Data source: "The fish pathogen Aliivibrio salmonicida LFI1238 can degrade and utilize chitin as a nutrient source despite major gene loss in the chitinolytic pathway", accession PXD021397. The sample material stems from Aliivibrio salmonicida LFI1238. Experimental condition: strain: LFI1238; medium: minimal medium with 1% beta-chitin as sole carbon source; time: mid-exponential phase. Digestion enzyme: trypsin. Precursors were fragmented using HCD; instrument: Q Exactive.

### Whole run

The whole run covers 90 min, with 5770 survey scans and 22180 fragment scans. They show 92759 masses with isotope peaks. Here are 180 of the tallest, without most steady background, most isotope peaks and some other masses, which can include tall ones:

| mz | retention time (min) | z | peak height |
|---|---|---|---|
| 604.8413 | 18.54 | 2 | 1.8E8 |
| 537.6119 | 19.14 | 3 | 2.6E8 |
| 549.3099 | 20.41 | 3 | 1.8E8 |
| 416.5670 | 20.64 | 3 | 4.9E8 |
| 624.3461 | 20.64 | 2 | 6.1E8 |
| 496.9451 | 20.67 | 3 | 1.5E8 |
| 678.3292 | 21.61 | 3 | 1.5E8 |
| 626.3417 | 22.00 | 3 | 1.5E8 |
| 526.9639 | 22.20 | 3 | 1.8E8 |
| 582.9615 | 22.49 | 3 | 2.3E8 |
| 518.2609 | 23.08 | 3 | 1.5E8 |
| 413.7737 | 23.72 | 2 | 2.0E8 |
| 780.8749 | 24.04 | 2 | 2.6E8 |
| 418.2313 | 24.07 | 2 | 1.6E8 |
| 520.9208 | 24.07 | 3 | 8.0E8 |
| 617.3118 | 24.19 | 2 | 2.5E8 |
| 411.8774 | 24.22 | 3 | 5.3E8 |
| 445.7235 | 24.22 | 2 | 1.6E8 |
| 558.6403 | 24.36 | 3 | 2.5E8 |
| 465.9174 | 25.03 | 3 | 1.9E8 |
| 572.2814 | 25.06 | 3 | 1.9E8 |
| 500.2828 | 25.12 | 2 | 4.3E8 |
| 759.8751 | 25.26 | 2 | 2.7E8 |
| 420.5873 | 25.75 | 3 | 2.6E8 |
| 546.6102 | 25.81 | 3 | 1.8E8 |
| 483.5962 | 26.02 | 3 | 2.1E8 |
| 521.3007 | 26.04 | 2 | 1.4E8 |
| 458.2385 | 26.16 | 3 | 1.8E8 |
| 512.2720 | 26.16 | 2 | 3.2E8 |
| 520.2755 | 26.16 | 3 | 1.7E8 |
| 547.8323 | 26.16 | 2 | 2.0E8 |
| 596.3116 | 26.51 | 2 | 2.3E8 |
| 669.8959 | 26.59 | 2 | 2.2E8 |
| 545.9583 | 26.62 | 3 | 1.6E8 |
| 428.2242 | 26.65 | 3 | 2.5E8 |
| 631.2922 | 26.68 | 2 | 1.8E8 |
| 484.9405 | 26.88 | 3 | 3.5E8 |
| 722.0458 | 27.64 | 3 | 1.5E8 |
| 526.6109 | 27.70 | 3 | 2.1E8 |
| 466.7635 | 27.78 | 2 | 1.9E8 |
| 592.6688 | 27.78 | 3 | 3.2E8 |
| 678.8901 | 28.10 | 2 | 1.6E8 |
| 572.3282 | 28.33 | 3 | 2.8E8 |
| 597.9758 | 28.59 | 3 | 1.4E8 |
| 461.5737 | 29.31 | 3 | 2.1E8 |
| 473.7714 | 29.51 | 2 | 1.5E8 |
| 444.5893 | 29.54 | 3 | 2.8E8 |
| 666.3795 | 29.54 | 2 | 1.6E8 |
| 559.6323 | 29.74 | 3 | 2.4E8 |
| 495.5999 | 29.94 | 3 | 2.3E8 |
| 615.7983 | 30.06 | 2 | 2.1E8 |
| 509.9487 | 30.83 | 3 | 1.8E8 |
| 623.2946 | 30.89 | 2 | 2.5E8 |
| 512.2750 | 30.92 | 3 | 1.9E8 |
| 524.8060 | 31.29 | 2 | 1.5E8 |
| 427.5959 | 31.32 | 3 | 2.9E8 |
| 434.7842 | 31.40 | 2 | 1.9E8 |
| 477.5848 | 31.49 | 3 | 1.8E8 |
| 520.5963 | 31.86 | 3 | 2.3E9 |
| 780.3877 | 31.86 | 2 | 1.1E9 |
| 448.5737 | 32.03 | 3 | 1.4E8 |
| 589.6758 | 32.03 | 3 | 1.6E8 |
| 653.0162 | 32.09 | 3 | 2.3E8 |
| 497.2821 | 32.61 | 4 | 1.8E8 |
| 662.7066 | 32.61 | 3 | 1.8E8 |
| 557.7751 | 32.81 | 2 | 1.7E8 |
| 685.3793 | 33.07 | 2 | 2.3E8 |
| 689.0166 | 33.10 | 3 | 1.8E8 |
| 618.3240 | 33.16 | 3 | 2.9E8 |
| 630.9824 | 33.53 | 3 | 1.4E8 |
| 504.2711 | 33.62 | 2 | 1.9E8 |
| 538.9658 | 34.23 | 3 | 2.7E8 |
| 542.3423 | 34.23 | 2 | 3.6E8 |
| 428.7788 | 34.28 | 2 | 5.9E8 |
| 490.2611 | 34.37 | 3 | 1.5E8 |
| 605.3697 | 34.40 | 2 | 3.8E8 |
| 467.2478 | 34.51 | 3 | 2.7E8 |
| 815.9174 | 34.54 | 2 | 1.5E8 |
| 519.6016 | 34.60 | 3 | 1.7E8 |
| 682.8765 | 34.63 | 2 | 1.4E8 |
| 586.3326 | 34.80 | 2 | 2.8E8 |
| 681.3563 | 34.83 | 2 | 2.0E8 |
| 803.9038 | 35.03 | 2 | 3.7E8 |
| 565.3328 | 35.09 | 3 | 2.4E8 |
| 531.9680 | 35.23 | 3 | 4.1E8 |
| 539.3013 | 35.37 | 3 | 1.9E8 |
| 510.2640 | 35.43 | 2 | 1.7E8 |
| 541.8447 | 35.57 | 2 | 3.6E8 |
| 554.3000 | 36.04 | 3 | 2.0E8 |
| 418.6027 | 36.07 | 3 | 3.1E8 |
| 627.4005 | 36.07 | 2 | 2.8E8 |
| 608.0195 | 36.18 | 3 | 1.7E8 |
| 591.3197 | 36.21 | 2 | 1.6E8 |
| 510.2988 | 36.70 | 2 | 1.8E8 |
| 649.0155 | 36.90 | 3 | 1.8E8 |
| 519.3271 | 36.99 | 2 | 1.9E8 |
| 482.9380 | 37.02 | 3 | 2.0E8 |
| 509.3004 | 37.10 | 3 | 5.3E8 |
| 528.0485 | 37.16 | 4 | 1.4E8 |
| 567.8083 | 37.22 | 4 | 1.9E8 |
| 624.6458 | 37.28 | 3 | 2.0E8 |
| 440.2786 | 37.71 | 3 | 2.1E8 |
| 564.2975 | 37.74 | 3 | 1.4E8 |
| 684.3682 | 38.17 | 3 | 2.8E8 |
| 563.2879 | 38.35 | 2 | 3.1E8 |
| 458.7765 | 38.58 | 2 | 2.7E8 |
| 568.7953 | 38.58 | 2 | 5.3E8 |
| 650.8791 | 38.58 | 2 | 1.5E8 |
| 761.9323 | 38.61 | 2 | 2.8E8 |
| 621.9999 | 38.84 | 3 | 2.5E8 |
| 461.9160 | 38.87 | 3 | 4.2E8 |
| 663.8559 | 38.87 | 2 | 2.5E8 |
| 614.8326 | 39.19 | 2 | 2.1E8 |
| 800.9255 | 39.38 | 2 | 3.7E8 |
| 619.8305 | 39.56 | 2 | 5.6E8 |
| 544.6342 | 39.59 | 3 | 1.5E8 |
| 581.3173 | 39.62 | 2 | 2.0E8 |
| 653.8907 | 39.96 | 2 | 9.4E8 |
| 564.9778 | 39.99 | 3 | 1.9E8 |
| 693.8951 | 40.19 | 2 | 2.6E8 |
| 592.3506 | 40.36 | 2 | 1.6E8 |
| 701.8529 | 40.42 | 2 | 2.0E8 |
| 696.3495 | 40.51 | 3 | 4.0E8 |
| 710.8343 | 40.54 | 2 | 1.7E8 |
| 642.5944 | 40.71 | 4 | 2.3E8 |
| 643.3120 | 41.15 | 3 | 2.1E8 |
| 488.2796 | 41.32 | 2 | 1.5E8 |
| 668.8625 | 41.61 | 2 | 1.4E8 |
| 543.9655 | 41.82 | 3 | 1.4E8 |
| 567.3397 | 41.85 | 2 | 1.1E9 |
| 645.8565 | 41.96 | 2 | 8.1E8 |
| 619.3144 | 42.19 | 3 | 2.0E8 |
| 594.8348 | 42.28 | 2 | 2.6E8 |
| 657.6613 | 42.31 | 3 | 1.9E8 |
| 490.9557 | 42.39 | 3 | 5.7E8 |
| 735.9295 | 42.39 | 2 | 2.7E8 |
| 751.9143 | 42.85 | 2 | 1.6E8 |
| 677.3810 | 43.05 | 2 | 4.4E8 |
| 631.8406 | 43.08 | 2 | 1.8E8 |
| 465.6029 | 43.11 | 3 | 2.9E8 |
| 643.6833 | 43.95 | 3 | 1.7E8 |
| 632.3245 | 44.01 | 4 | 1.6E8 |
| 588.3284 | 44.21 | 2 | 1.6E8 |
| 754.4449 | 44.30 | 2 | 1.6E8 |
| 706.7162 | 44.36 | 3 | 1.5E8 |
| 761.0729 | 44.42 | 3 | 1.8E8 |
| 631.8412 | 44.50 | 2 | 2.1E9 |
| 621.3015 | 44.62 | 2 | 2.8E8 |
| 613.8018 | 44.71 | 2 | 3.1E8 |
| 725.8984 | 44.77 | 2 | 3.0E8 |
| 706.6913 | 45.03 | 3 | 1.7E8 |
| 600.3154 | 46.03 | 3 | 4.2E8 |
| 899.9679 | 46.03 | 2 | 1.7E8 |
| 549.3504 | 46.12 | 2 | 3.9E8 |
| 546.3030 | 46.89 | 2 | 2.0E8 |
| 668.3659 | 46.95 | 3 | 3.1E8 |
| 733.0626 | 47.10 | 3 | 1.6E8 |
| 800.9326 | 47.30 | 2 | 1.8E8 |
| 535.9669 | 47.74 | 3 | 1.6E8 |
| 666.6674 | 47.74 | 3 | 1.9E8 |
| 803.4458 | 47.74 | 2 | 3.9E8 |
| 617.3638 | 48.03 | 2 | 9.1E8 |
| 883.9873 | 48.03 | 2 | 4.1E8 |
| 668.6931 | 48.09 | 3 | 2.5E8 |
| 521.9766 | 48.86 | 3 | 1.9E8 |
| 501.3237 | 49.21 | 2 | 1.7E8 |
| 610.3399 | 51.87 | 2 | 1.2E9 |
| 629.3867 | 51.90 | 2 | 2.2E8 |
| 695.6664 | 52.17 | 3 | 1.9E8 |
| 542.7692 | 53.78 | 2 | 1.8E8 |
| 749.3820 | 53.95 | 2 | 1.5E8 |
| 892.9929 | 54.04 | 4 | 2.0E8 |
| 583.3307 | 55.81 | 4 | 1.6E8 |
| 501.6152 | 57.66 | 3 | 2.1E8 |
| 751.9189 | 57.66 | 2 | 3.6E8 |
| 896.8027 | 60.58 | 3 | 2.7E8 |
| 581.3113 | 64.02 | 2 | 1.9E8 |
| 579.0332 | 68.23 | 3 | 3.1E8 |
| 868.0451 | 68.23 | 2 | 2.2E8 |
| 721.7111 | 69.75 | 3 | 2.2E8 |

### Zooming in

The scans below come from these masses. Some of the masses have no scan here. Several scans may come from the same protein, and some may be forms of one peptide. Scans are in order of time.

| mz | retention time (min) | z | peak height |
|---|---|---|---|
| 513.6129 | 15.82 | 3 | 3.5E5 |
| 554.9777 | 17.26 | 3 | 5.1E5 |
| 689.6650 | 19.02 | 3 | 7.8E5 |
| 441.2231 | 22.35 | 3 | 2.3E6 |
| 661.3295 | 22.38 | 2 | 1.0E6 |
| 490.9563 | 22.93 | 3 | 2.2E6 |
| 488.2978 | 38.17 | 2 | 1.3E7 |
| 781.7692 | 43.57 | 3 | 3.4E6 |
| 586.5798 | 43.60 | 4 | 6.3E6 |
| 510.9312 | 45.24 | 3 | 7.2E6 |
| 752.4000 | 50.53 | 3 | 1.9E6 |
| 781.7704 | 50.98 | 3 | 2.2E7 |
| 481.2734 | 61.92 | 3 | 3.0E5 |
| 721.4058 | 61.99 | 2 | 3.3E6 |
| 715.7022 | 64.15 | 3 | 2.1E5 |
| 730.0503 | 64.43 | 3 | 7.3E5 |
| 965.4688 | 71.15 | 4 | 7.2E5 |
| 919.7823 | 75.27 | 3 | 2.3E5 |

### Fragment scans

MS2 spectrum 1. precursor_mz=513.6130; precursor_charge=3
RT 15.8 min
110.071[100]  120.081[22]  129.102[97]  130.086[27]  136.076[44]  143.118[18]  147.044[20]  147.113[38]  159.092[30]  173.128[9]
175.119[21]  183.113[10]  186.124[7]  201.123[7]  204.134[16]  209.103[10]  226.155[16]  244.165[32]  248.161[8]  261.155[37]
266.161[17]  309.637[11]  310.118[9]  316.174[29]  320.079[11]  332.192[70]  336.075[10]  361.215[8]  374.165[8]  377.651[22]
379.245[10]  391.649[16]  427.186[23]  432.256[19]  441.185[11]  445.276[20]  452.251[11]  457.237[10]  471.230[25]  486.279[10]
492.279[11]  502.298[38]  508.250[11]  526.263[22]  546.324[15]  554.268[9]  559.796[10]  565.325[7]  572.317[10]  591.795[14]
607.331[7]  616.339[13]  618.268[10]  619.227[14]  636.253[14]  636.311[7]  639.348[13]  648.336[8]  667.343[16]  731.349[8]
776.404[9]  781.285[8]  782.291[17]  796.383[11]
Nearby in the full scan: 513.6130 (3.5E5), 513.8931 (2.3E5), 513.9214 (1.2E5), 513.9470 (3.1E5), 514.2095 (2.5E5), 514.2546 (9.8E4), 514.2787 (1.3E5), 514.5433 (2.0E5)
Fragment matches:
| m/z | ion |
|---|---|
| 110.071 | imm H |
| 129.102 | y1-H2O |
| 130.086 | y1-NH3 |
| 147.113 | y1 |
| 159.092 | imm W |
| 226.155 | y2-H2O |
| 244.165 | y2 |
| 309.637 | b5²⁺ |
| 379.245 | int(HKL) |
| 471.230 | b4 |
| 492.279 | prec-CH4SO³⁺ |
| 554.268 | b5-CH4SO |
| 565.325 | int(LWHK) |
| 591.795 | b9²⁺ |
| 618.268 | b5 |
| 648.336 | b10²⁺ |
| 731.349 | b6 |
Best match: RAENM[Oxidation]LWHKLPK, probability 99%

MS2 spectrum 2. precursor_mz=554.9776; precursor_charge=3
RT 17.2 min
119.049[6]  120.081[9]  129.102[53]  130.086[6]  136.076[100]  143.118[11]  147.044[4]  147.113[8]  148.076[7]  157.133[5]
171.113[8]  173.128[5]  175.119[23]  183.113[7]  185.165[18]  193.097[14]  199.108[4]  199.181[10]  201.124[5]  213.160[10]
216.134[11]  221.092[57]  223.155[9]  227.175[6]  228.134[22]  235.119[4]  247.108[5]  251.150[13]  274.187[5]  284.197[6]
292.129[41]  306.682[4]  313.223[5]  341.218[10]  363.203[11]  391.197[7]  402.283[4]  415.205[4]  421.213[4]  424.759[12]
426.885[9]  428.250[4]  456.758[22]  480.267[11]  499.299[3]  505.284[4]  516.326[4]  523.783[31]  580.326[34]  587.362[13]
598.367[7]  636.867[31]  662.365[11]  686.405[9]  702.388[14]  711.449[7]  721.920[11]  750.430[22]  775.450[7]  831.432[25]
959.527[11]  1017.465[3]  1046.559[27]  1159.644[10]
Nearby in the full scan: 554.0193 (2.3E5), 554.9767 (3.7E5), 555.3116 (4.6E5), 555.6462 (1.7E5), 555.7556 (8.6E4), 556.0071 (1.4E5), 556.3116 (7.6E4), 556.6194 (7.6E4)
Fragment matches:
| m/z | ion |
|---|---|
| 136.076 | imm Y |
| 143.118 | int(AV-CO) |
| 171.113 | int(AV) |
| 173.128 | int(LS-CO) |
| 175.119 | y1 |
| 183.113 | int(LS-H2O) |
| 185.165 | int(VI-CO) |
| 193.097 | a2 |
| 199.181 | int(IL-CO) |
| 201.124 | int(LS) |
| 213.160 | int(VI) |
| 216.134 | int(SK) |
| 221.092 | b2 |
| 227.175 | int(IL) |
| 228.134 | int(GAV) |
| 274.187 | y2 |
| 284.197 | int(AVI) |
| 292.129 | b3 |
| 341.218 | int(GAVI) |
| 363.203 | a4 |
| 391.197 | b4 |
| 402.283 | y3 |
| 480.267 | y8²⁺ |
| 499.299 | y4-NH3 |
| 516.326 | y4 |
| 523.783 | y9²⁺ |
| 580.326 | y10²⁺ |
| 587.362 | y5 |
| 636.867 | y11²⁺ |
| 686.405 | y12²⁺ |
| 702.388 | y6 |
| 721.920 | y13²⁺ |
| 750.430 | y14²⁺ |
| 831.432 | y7 |
| 959.527 | y8 |
| 1046.559 | y9 |
| 1159.644 | y10 |
Best match: YGAVILSKEDANKVR, probability 99%

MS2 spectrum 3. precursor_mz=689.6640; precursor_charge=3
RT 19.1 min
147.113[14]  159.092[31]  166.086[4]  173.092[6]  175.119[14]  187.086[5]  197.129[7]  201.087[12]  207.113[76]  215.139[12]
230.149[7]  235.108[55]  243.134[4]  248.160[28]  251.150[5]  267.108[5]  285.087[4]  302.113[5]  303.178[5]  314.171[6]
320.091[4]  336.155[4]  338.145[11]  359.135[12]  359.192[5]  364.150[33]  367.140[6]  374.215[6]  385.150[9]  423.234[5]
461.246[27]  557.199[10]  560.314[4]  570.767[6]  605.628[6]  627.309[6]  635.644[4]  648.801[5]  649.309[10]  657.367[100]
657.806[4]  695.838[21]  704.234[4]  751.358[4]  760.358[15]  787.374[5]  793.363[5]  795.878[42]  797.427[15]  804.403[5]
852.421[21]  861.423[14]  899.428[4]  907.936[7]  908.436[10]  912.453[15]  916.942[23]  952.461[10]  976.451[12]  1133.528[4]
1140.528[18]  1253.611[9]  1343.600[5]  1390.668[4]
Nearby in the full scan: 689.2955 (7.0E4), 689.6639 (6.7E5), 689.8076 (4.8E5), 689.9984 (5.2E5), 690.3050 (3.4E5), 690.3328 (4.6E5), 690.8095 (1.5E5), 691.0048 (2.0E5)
Fragment matches:
| m/z | ion |
|---|---|
| 147.113 | y1 |
| 173.092 | int(AE-CO) |
| 201.087 | int(AE) |
| 207.113 | a2 |
| 215.139 | int(EI-CO) |
| 230.149 | y2-H2O |
| 235.108 | b2 |
| 243.134 | int(EI) |
| 248.160 | y2 |
| 251.150 | int(HL) |
| 267.108 | int(EH) |
| 314.171 | int(AEI) |
| 336.155 | a3 |
| 338.145 | int(AEH) |
| 359.192 | y3-H2O |
| 364.150 | b3 |
| 570.767 | y10²⁺ |
| 627.309 | y11²⁺ |
| 649.309 | y6 |
| 695.838 | y12²⁺ |
| 751.358 | y13-H2O²⁺ |
| 760.358 | y13²⁺ |
| 795.878 | y14²⁺ |
| 852.421 | y15²⁺ |
| 907.936 | y16-H2O²⁺ |
| 908.436 | y16-NH3²⁺ |
| 916.942 | y16²⁺ |
| 952.461 | y17²⁺ |
| 1140.528 | y10 |
| 1253.611 | y11 |
| 1390.668 | y12 |
Best match: YAEIAEHLGYRDGNTETK, probability 99%

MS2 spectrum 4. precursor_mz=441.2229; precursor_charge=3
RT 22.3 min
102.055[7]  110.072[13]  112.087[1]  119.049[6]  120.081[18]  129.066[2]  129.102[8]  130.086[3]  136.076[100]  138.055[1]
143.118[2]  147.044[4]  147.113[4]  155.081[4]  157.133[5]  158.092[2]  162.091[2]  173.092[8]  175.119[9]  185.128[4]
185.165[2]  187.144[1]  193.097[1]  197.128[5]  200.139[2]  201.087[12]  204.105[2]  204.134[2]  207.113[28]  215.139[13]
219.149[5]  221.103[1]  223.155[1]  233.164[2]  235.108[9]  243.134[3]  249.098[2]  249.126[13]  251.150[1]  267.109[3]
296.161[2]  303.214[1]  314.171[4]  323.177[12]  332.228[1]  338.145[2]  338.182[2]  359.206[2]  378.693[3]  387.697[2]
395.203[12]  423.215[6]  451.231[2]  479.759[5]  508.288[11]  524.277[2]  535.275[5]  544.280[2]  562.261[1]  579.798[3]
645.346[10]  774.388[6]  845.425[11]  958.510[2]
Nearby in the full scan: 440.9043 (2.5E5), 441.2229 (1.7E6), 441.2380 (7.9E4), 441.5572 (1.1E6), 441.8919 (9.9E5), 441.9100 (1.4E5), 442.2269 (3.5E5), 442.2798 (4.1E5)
Against scan 3, this peptide measures about 745.32 Da lighter. Recurring here: scan 3's b2. Shifted by that mass, divided by the ion's charge: scan 3's y10 to 395.203 (y3 here), y11 to 508.288 (y4 here), y12 to 645.346 (y5 here), y12²⁺ to 323.177 (y5²⁺ here), y13²⁺ to 387.697 (y6²⁺ here).
Fragment matches:
| m/z | ion |
|---|---|
| 102.055 | imm E |
| 110.072 | imm H |
| 112.087 | imm R-NH3 |
| 136.076 | imm Y |
| 157.133 | int(IA-CO) |
| 158.092 | y1-NH3 |
| 173.092 | int(AE-CO) |
| 175.119 | y1 |
| 185.128 | int(IA) |
| 201.087 | int(AE) |
| 207.113 | a2 |
| 215.139 | int(EI-CO) |
| 223.155 | int(HL-CO) |
| 235.108 | b2 |
| 243.134 | int(EI) |
| 249.098 | int(EH-H2O) |
| 251.150 | int(HL) |
| 267.109 | int(EH) |
| 296.161 | int(AEI-H2O) |
| 314.171 | int(AEI) |
| 323.177 | y5²⁺ |
| 338.145 | int(AEH) |
| 338.182 | y2 |
| 378.693 | y6-H2O²⁺ |
| 387.697 | y6²⁺ |
| 395.203 | y3 |
| 423.215 | y7²⁺ |
| 451.231 | int(IAEH) |
| 479.759 | y8²⁺ |
| 508.288 | y4 |
| 535.275 | y9-H2O²⁺ |
| 544.280 | y9²⁺ |
| 579.798 | y10²⁺ |
| 645.346 | y5 |
| 774.388 | y6 |
| 845.425 | y7 |
| 958.510 | y8 |
Best match: YAEIAEHLGYR, probability 99%

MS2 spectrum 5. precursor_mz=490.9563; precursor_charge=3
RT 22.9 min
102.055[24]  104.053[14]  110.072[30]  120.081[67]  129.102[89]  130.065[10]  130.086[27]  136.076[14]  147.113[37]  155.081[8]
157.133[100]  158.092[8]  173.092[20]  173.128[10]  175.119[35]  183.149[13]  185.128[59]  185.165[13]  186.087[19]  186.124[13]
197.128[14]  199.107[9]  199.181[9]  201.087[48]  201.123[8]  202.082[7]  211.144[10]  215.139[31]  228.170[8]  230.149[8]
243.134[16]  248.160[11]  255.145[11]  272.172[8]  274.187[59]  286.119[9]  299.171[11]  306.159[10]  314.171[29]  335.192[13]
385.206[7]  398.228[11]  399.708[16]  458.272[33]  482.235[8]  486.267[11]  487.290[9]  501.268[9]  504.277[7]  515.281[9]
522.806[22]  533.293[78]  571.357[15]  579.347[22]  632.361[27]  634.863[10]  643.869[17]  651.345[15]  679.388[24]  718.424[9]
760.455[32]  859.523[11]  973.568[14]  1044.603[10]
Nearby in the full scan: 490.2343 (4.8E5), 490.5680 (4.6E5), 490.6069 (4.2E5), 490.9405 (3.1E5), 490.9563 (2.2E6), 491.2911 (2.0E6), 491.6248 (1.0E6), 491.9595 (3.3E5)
Fragment matches:
| m/z | ion |
|---|---|
| 102.055 | imm E |
| 129.102 | y1-H2O |
| 130.086 | y1-NH3 |
| 147.113 | y1 |
| 157.133 | a2 |
| 158.092 | int(AN-CO) |
| 173.092 | int(AE-CO) |
| 185.128 | b2 |
| 186.087 | int(AN) |
| 197.128 | int(VP) |
| 199.107 | int(PT) |
| 201.087 | int(AE) |
| 215.139 | int(EL-CO) |
| 228.170 | int(VK) |
| 230.149 | y2-H2O |
| 243.134 | int(EL) |
| 248.160 | y2 |
| 299.171 | int(LAN) |
| 314.171 | b3 |
| 335.192 | y3 |
| 385.206 | int(AELA) |
| 487.290 | y9²⁺ |
| 515.281 | y5-H2O |
| 522.806 | y10²⁺ |
| 533.293 | y5 |
| 579.347 | y11²⁺ |
| 632.361 | y6 |
| 634.863 | y12-H2O²⁺ |
| 643.869 | y12²⁺ |
| 679.388 | y13²⁺ |
| 760.455 | y7 |
| 859.523 | y8 |
| 973.568 | y9 |
| 1044.603 | y10 |
Best match: IAELANVKVPTSTK, probability 99%

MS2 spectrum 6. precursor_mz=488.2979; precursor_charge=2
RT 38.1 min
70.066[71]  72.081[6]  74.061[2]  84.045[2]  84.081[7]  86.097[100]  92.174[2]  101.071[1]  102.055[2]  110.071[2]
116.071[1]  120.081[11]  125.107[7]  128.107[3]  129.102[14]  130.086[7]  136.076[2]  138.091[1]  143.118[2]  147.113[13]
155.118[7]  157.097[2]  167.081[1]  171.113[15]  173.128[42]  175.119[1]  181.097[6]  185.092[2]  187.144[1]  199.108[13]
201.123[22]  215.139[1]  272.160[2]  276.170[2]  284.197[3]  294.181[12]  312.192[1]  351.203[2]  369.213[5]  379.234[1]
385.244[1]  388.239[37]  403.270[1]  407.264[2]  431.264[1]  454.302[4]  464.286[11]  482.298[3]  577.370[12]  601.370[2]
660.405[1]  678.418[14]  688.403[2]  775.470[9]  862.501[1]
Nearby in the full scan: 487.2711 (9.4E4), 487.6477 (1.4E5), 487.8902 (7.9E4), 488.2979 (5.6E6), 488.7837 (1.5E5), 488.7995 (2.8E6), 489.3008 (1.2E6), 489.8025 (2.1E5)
Fragment matches:
| m/z | ion |
|---|---|
| 70.066 | imm P |
| 74.061 | imm T |
| 84.081 | imm K-NH3 |
| 86.097 | imm L/I |
| 120.081 | imm F |
| 129.102 | y1-H2O |
| 130.086 | y1-NH3 |
| 143.118 | int(LG-CO) |
| 147.113 | y1 |
| 157.097 | int(SP-CO) |
| 167.081 | int(SP-H2O) |
| 171.113 | int(LG) |
| 173.128 | a2 |
| 181.097 | int(PT-H2O) |
| 185.092 | int(SP) |
| 187.144 | int(TL-CO) |
| 199.108 | int(PT) |
| 201.123 | b2 |
| 215.139 | int(TL) |
| 272.160 | int(TLG) |
| 276.170 | y2-H2O |
| 284.197 | int(LGL) |
| 294.181 | y2 |
| 312.192 | int(PTL) |
| 369.213 | int(PTLG) |
| 379.234 | y7-H2O²⁺ |
| 385.244 | int(TLGL) |
| 388.239 | y7²⁺ |
| 407.264 | y3 |
| 431.264 | int(LGLF) |
| 464.286 | y4 |
| 482.298 | int(PTLGL) |
| 577.370 | y5 |
| 660.405 | y6-H2O |
| 678.418 | y6 |
| 775.470 | y7 |
| 862.501 | y8 |
Best match: LSPTLGLFK, probability 99%

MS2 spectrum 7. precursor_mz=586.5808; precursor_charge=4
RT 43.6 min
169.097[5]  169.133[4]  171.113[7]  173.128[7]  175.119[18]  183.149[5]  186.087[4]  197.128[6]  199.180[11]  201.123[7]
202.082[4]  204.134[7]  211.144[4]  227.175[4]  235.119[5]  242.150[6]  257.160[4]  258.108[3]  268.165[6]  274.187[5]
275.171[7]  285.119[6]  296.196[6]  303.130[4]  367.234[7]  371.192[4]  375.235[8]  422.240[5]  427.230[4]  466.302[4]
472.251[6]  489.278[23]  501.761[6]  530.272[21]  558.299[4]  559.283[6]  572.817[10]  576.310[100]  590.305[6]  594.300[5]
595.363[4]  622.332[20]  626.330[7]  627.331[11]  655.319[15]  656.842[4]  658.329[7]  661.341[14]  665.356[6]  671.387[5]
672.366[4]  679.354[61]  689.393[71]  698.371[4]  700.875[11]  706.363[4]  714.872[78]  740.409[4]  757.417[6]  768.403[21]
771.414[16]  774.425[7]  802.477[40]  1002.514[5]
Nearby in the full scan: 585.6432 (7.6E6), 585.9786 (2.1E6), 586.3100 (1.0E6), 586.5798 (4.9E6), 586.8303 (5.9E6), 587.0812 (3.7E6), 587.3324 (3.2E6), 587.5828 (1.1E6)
Fragment matches:
| m/z | ion |
|---|---|
| 171.113 | b2 |
| 173.128 | int(IS-CO) |
| 175.119 | y1 |
| 183.149 | int(IP-CO) |
| 186.087 | int(AN) |
| 199.180 | int(LL-CO) |
| 201.123 | int(IS) |
| 202.082 | int(SN) |
| 211.144 | int(IP) |
| 227.175 | int(LL) |
| 235.119 | int(PH) |
| 242.150 | b3 |
| 257.160 | y2-NH3 |
| 258.108 | int(GAE) |
| 274.187 | y2 |
| 285.119 | int(SNT-H2O) |
| 303.130 | int(SNT) |
| 371.192 | b4 |
| 375.235 | y3 |
| 472.251 | y4-NH3 |
| 489.278 | y4 |
| 501.761 | b9²⁺ |
| 530.272 | b10²⁺ |
| 558.299 | y5-H2O |
| 559.283 | y5-NH3 |
| 576.310 | y5 |
| 590.305 | int(PHGLAN) |
| 622.332 | b12²⁺ |
| 655.319 | b6 |
| 672.366 | y6-NH3 |
| 679.354 | b13²⁺ |
| 689.393 | y6 |
| 706.363 | b14-NH3²⁺ |
| 714.872 | b14²⁺ |
| 740.409 | a7 |
| 768.403 | b7 |
| 771.414 | b15²⁺ |
| 802.477 | y7 |
| 1002.514 | b9 |
Best match: LGAEFHIPHGLANALLISNTVR, probability 99%

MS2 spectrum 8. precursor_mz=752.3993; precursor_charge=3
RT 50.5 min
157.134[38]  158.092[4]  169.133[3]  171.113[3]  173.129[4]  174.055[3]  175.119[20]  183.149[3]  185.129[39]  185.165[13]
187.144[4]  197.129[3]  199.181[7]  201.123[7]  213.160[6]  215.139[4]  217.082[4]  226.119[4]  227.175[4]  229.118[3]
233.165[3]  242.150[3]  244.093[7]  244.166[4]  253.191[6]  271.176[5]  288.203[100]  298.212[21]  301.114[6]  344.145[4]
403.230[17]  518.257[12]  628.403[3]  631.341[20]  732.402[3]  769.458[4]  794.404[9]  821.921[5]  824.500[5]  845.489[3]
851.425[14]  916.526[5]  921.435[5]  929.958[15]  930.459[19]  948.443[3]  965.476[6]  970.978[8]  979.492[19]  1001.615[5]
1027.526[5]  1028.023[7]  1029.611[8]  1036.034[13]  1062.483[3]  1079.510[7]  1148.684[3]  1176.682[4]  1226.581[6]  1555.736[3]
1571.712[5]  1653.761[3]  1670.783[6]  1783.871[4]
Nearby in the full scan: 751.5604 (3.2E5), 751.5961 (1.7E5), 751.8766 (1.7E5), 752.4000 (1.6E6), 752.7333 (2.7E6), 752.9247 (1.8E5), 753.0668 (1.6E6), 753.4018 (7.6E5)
Fragment matches:
| m/z | ion |
|---|---|
| 157.134 | a2 |
| 158.092 | y1-NH3 |
| 173.129 | int(VT-CO) |
| 175.119 | y1 |
| 185.129 | b2 |
| 185.165 | int(IV-CO) |
| 199.181 | int(LI-CO) |
| 201.123 | int(VT) |
| 213.160 | int(IV) |
| 217.082 | int(TD) |
| 227.175 | int(LI) |
| 229.118 | int(ID) |
| 271.176 | y2-NH3 |
| 288.203 | y2 |
| 298.212 | b3 |
| 344.145 | int(IDD) |
| 403.230 | y3 |
| 518.257 | y4 |
| 631.341 | y5 |
| 769.458 | b7 |
| 794.404 | y6 |
| 821.921 | y13²⁺ |
| 851.425 | y7 |
| 916.526 | b8 |
| 929.958 | y15²⁺ |
| 930.459 | y15²⁺ isotope |
| 948.443 | y8-NH3 |
| 965.476 | y8 |
| 970.978 | y16-NH3²⁺ |
| 979.492 | y16²⁺ |
| 1001.615 | a9 |
| 1027.526 | y17-NH3²⁺ |
| 1028.023 | y17-NH3²⁺ isotope |
| 1029.611 | b9 |
| 1036.034 | y17²⁺ |
| 1062.483 | y9-NH3 |
| 1079.510 | y9 |
| 1148.684 | a10 |
| 1176.682 | b10 |
| 1226.581 | y10 |
Best match: ALIVTDRFLFNNGYIDDLR, probability 99%

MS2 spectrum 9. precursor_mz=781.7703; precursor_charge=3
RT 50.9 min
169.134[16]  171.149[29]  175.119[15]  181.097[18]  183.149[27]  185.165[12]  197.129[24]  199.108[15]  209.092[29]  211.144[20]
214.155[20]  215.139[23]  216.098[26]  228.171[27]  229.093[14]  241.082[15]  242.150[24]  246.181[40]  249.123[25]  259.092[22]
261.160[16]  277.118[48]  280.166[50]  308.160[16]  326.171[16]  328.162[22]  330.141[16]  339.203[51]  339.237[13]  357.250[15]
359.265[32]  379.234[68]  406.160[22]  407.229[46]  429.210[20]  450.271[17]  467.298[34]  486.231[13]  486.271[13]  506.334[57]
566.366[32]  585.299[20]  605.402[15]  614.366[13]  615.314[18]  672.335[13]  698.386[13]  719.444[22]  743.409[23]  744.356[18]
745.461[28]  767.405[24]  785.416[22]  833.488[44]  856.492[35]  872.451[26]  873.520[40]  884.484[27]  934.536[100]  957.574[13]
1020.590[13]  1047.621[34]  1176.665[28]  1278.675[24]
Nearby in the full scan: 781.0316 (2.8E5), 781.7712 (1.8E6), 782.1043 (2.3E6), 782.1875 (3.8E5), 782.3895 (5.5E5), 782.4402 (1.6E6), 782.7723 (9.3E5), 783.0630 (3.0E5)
Fragment matches:
| m/z | ion |
|---|---|
| 175.119 | y1 |
| 214.155 | a3 |
| 242.150 | b3 |
| 328.162 | b6²⁺ |
| 884.484 | b17²⁺ |
Best match: LGAEFHIPHGLANALLISNTVR, probability 55%

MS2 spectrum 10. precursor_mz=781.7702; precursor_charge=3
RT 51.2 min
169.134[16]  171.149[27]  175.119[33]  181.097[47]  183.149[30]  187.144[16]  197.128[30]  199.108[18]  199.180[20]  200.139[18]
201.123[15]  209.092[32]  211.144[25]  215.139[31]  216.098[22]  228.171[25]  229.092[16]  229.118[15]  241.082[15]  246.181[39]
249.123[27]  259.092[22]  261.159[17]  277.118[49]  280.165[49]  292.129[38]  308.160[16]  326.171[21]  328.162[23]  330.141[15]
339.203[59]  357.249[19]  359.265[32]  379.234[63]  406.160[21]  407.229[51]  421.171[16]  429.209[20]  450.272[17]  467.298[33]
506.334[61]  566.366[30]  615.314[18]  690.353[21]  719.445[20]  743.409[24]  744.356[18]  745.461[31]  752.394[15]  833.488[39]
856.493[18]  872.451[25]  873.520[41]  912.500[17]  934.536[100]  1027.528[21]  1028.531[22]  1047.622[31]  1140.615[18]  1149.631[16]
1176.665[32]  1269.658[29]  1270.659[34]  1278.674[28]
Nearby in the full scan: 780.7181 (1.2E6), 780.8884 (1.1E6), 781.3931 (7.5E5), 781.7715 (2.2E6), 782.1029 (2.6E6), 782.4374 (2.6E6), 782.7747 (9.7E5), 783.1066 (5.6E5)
Fragment matches:
| m/z | ion |
|---|---|
| 175.119 | y1 |
| 328.162 | b6²⁺ |
Best match: LGAEFHIPHGLANALLISNTVR, probability 55%

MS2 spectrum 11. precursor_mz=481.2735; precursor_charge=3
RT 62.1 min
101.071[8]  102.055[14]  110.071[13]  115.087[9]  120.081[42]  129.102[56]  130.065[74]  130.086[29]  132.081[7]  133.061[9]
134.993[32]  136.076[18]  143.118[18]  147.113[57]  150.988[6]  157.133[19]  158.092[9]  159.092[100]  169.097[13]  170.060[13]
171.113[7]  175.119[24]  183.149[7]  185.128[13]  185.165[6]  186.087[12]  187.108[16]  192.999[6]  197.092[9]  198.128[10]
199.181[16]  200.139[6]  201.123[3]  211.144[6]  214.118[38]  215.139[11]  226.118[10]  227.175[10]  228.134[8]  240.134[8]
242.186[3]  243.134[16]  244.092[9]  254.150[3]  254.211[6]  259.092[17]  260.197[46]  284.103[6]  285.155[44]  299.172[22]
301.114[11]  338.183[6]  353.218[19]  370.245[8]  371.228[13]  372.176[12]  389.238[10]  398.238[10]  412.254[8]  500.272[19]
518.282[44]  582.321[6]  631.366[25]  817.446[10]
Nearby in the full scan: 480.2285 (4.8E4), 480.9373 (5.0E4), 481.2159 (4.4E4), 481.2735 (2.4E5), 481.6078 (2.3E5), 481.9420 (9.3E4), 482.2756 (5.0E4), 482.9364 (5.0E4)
Fragment matches:
| m/z | ion |
|---|---|
| 102.055 | imm E |
| 129.102 | y1-H2O |
| 130.086 | y1-NH3 |
| 147.113 | y1 |
| 159.092 | imm W |
| 197.092 | b2-NH3 |
| 214.118 | b2 |
| 242.186 | y2-H2O |
| 260.197 | y2 |
| 285.155 | b3 |
| 299.172 | int(NAL) |
| 370.245 | a4 |
| 371.228 | y3-H2O |
| 372.176 | int(LEE) |
| 389.238 | y3 |
| 398.238 | b4 |
| 412.254 | int(NALL) |
| 500.272 | y4-H2O |
| 518.282 | y4 |
| 631.366 | y5 |
| 817.446 | y6 |
Best match: VNALLNWLEELK, probability 99%

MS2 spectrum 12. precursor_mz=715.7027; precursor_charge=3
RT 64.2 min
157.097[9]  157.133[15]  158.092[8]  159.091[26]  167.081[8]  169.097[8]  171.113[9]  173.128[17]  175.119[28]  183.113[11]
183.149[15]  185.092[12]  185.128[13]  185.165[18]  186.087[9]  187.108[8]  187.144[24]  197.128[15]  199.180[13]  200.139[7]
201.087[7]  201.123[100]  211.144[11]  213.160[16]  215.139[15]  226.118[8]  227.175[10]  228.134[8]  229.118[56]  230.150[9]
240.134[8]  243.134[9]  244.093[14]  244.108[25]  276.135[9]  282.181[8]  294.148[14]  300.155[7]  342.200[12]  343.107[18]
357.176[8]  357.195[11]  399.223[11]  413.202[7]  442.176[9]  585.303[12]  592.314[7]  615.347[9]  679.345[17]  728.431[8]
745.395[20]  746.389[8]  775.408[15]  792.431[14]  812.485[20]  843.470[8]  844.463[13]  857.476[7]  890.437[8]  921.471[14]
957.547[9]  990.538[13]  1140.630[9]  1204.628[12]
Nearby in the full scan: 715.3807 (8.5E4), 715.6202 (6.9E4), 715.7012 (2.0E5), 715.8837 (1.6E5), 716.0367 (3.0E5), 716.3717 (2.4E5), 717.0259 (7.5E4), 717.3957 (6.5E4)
Fragment matches:
| m/z | ion |
|---|---|
| 159.091 | imm W |
| 201.123 | a2 |
| 229.118 | b2 |
| 230.150 | y2-CH4SO |
| 294.148 | y2 |
| 342.200 | b3 |
| 357.176 | int(IDQ) |
| 399.223 | b4 |
| 413.202 | int(PSVE) |
| 585.303 | b5 |
| 592.314 | y5 |
| 615.347 | y6-CH4SO |
| 679.345 | y6 |
| 728.431 | y7-CH4SO |
| 775.408 | y7-NH3 |
| 792.431 | y7 |
| 857.476 | y8-CH4SO |
| 921.471 | y8 |
| 1140.630 | y11-CH4SO |
| 1204.628 | y11 |
Best match: DIIGWIDQPSVELSNALM[Oxidation]K, probability 99%

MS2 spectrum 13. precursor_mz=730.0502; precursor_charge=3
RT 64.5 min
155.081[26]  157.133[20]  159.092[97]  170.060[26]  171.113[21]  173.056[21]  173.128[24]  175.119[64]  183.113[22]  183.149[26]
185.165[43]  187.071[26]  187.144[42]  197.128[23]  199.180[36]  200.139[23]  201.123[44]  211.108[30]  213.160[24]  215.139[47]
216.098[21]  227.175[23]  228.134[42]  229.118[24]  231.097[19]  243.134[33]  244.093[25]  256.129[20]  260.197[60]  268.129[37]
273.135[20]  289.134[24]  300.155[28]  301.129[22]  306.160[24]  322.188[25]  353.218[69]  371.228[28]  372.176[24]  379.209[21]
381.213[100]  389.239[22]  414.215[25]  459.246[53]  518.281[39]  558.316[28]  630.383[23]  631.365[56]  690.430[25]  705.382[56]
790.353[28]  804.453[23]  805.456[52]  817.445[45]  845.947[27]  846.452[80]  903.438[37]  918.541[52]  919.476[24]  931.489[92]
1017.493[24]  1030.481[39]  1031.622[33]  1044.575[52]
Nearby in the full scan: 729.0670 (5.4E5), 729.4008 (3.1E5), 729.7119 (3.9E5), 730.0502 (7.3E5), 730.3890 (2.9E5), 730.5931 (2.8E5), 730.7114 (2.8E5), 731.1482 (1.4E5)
Fragment matches:
| m/z | ion |
|---|---|
| 159.092 | imm W |
| 173.056 | b2 |
| 260.197 | y2 |
| 371.228 | y3-H2O |
| 372.176 | int(LEE) |
| 389.239 | y3 |
| 414.215 | int(LNW) |
| 518.281 | y4 |
| 631.365 | y5 |
| 817.445 | y6 |
| 931.489 | y7 |
| 1030.481 | b10 |
| 1044.575 | y8 |
Best match: DGNTETKVNALLNWLEELK via the M+1 peak, probability 99%

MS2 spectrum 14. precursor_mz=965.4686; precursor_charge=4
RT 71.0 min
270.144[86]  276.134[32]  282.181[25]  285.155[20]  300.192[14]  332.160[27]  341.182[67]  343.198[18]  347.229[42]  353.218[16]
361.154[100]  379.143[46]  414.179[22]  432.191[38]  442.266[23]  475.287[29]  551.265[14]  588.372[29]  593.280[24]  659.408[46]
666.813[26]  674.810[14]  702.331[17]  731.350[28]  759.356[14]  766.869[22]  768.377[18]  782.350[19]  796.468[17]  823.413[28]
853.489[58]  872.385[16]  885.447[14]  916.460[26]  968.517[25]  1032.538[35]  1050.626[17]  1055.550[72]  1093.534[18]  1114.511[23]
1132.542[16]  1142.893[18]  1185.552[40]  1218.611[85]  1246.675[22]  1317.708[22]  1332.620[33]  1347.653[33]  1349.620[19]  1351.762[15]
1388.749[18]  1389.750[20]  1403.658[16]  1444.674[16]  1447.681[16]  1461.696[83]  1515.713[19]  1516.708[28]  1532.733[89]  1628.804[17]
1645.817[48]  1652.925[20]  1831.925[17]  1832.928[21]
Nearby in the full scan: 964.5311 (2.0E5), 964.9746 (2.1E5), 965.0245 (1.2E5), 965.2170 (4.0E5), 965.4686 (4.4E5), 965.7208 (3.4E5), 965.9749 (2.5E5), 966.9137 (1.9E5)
Fragment matches:
| m/z | ion |
|---|---|
| 276.134 | int(AFG) |
| 282.181 | int(SVL-H2O) |
| 300.192 | int(SVL) |
| 347.229 | y3 |
| 361.154 | b3 |
| 379.143 | int(C[Carbamidomethyl]AF) |
| 414.179 | b4-H2O |
| 432.191 | b4 |
| 442.266 | int(LQSL) |
| 475.287 | y4 |
| 588.372 | y5 |
| 659.408 | y6 |
| 731.350 | y13²⁺ |
| 766.869 | y14²⁺ |
| 796.468 | y7 |
| 823.413 | y15²⁺ |
| 853.489 | y8 |
| 916.460 | y17²⁺ |
| 968.517 | y9 |
| 1055.550 | y10 |
| 1093.534 | y31³⁺ |
| 1218.611 | y11 |
| 1347.653 | y12 |
| 1444.674 | y13-NH3 |
| 1461.696 | y13 |
| 1515.713 | y14-NH3 |
| 1516.708 | y14-NH3 isotope |
| 1532.733 | y14 |
| 1628.804 | y15-NH3 |
| 1645.817 | y15 |
| 1831.925 | y17 |
| 1832.928 | y17 isotope |
Best match: SLC[Carbamidomethyl]AFGGYDAVTHALEAYVSVLANEYSDGHALQSLK via the M+2 peak, probability 90%

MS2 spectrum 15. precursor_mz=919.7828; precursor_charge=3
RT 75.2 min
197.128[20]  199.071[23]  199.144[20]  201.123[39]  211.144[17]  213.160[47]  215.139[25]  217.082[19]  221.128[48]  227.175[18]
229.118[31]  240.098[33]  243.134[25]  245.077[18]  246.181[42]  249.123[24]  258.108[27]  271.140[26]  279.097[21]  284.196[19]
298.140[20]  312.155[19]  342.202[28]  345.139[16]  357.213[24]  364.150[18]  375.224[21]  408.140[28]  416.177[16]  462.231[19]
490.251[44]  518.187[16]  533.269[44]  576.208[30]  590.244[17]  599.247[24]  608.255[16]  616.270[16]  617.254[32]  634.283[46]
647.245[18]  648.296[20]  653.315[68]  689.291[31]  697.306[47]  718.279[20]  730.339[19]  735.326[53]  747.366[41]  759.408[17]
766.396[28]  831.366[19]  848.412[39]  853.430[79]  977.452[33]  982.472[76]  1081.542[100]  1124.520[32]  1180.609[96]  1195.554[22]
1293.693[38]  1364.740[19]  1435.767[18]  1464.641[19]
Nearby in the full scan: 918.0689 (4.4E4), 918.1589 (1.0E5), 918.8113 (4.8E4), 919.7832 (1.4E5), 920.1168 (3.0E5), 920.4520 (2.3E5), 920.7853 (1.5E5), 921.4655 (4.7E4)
Fragment matches:
| m/z | ion |
|---|---|
| 199.071 | int(SE-H2O) |
| 199.144 | int(VV) |
| 201.123 | int(SI) |
| 213.160 | int(VI) |
| 217.082 | int(SE) |
| 221.128 | a2 |
| 229.118 | int(VE) |
| 240.098 | int(EQ-H2O) |
| 245.077 | int(DE) |
| 246.181 | y2 |
| 249.123 | b2 |
| 258.108 | int(EQ) |
| 271.140 | int(NGV) |
| 279.097 | int(YD) |
| 284.196 | int(AIV) |
| 345.139 | int(SEQ) |
| 357.213 | y3-H2O |
| 364.150 | b3 |
| 375.224 | y3 |
| 408.140 | int(YDE) |
| 416.177 | int(ASEQ) |
| 490.251 | y4 |
| 518.187 | b5-NH3 |
| 616.270 | b6-H2O |
| 617.254 | b6-NH3 |
| 634.283 | b6 |
| 653.315 | y5 |
| 730.339 | b7-NH3 |
| 747.366 | b7 |
| 766.396 | y6 |
| 853.430 | y7 |
| 982.472 | y8 |
| 1081.542 | y9 |
| 1180.609 | y10 |
| 1293.693 | y11 |
| 1364.740 | y12 |
| 1435.767 | y13 |
| 1464.641 | b14 |
Best match: TFDNGVIC[Carbamidomethyl]ASEQAAIVVESIYDEVK, probability 99%

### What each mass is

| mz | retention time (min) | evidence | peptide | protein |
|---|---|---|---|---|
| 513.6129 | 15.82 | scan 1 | RAENM[Oxidation]LWHKLPK | adhE |
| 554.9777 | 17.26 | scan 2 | YGAVILSKEDANKVR | adhE |
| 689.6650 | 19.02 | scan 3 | YAEIAEHLGYRDGNTETK | adhE |
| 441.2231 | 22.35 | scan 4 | YAEIAEHLGYR | adhE |
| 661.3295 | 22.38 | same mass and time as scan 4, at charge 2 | YAEIAEHLGYR | adhE |
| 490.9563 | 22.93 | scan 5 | IAELANVKVPTSTK | adhE |
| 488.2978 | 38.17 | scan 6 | LSPTLGLFK | adhE |
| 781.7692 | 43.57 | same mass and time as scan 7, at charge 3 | LGAEFHIPHGLANALLISNTVR | adhE |
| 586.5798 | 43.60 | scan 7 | LGAEFHIPHGLANALLISNTVR | adhE |
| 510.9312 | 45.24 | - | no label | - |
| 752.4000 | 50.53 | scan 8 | ALIVTDRFLFNNGYIDDLR | adhE |
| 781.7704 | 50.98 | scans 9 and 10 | LGAEFHIPHGLANALLISNTVR (uncertain) | adhE, if the peptide is right |
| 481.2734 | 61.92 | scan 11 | VNALLNWLEELK | adhE |
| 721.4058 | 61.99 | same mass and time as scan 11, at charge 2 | VNALLNWLEELK | adhE |
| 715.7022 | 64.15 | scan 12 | DIIGWIDQPSVELSNALM[Oxidation]K | adhE |
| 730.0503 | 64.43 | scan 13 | DGNTETKVNALLNWLEELK via the M+1 peak | adhE |
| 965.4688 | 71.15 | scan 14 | SLC[Carbamidomethyl]AFGGYDAVTHALEAYVSVLANEYSDGHALQSLK via the M+2 peak | adhE |
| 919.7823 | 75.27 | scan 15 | TFDNGVIC[Carbamidomethyl]ASEQAAIVVESIYDEVK | adhE |

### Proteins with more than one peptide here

- Scans 1, 2, 3, 4, 5, 6, 7, 8, 11, 12, 13, 14 and 15: 13 peptides of Aldehyde-alcohol dehydrogenase (adhE, B6ENP6). These scans cover residues 165-183, 239-263, 269-283, 304-317, 337-345, 447-458, 480-498, 643-678, 727-748 and 773-802 of its 883 residues. Scans 9 and 10 may belong here too.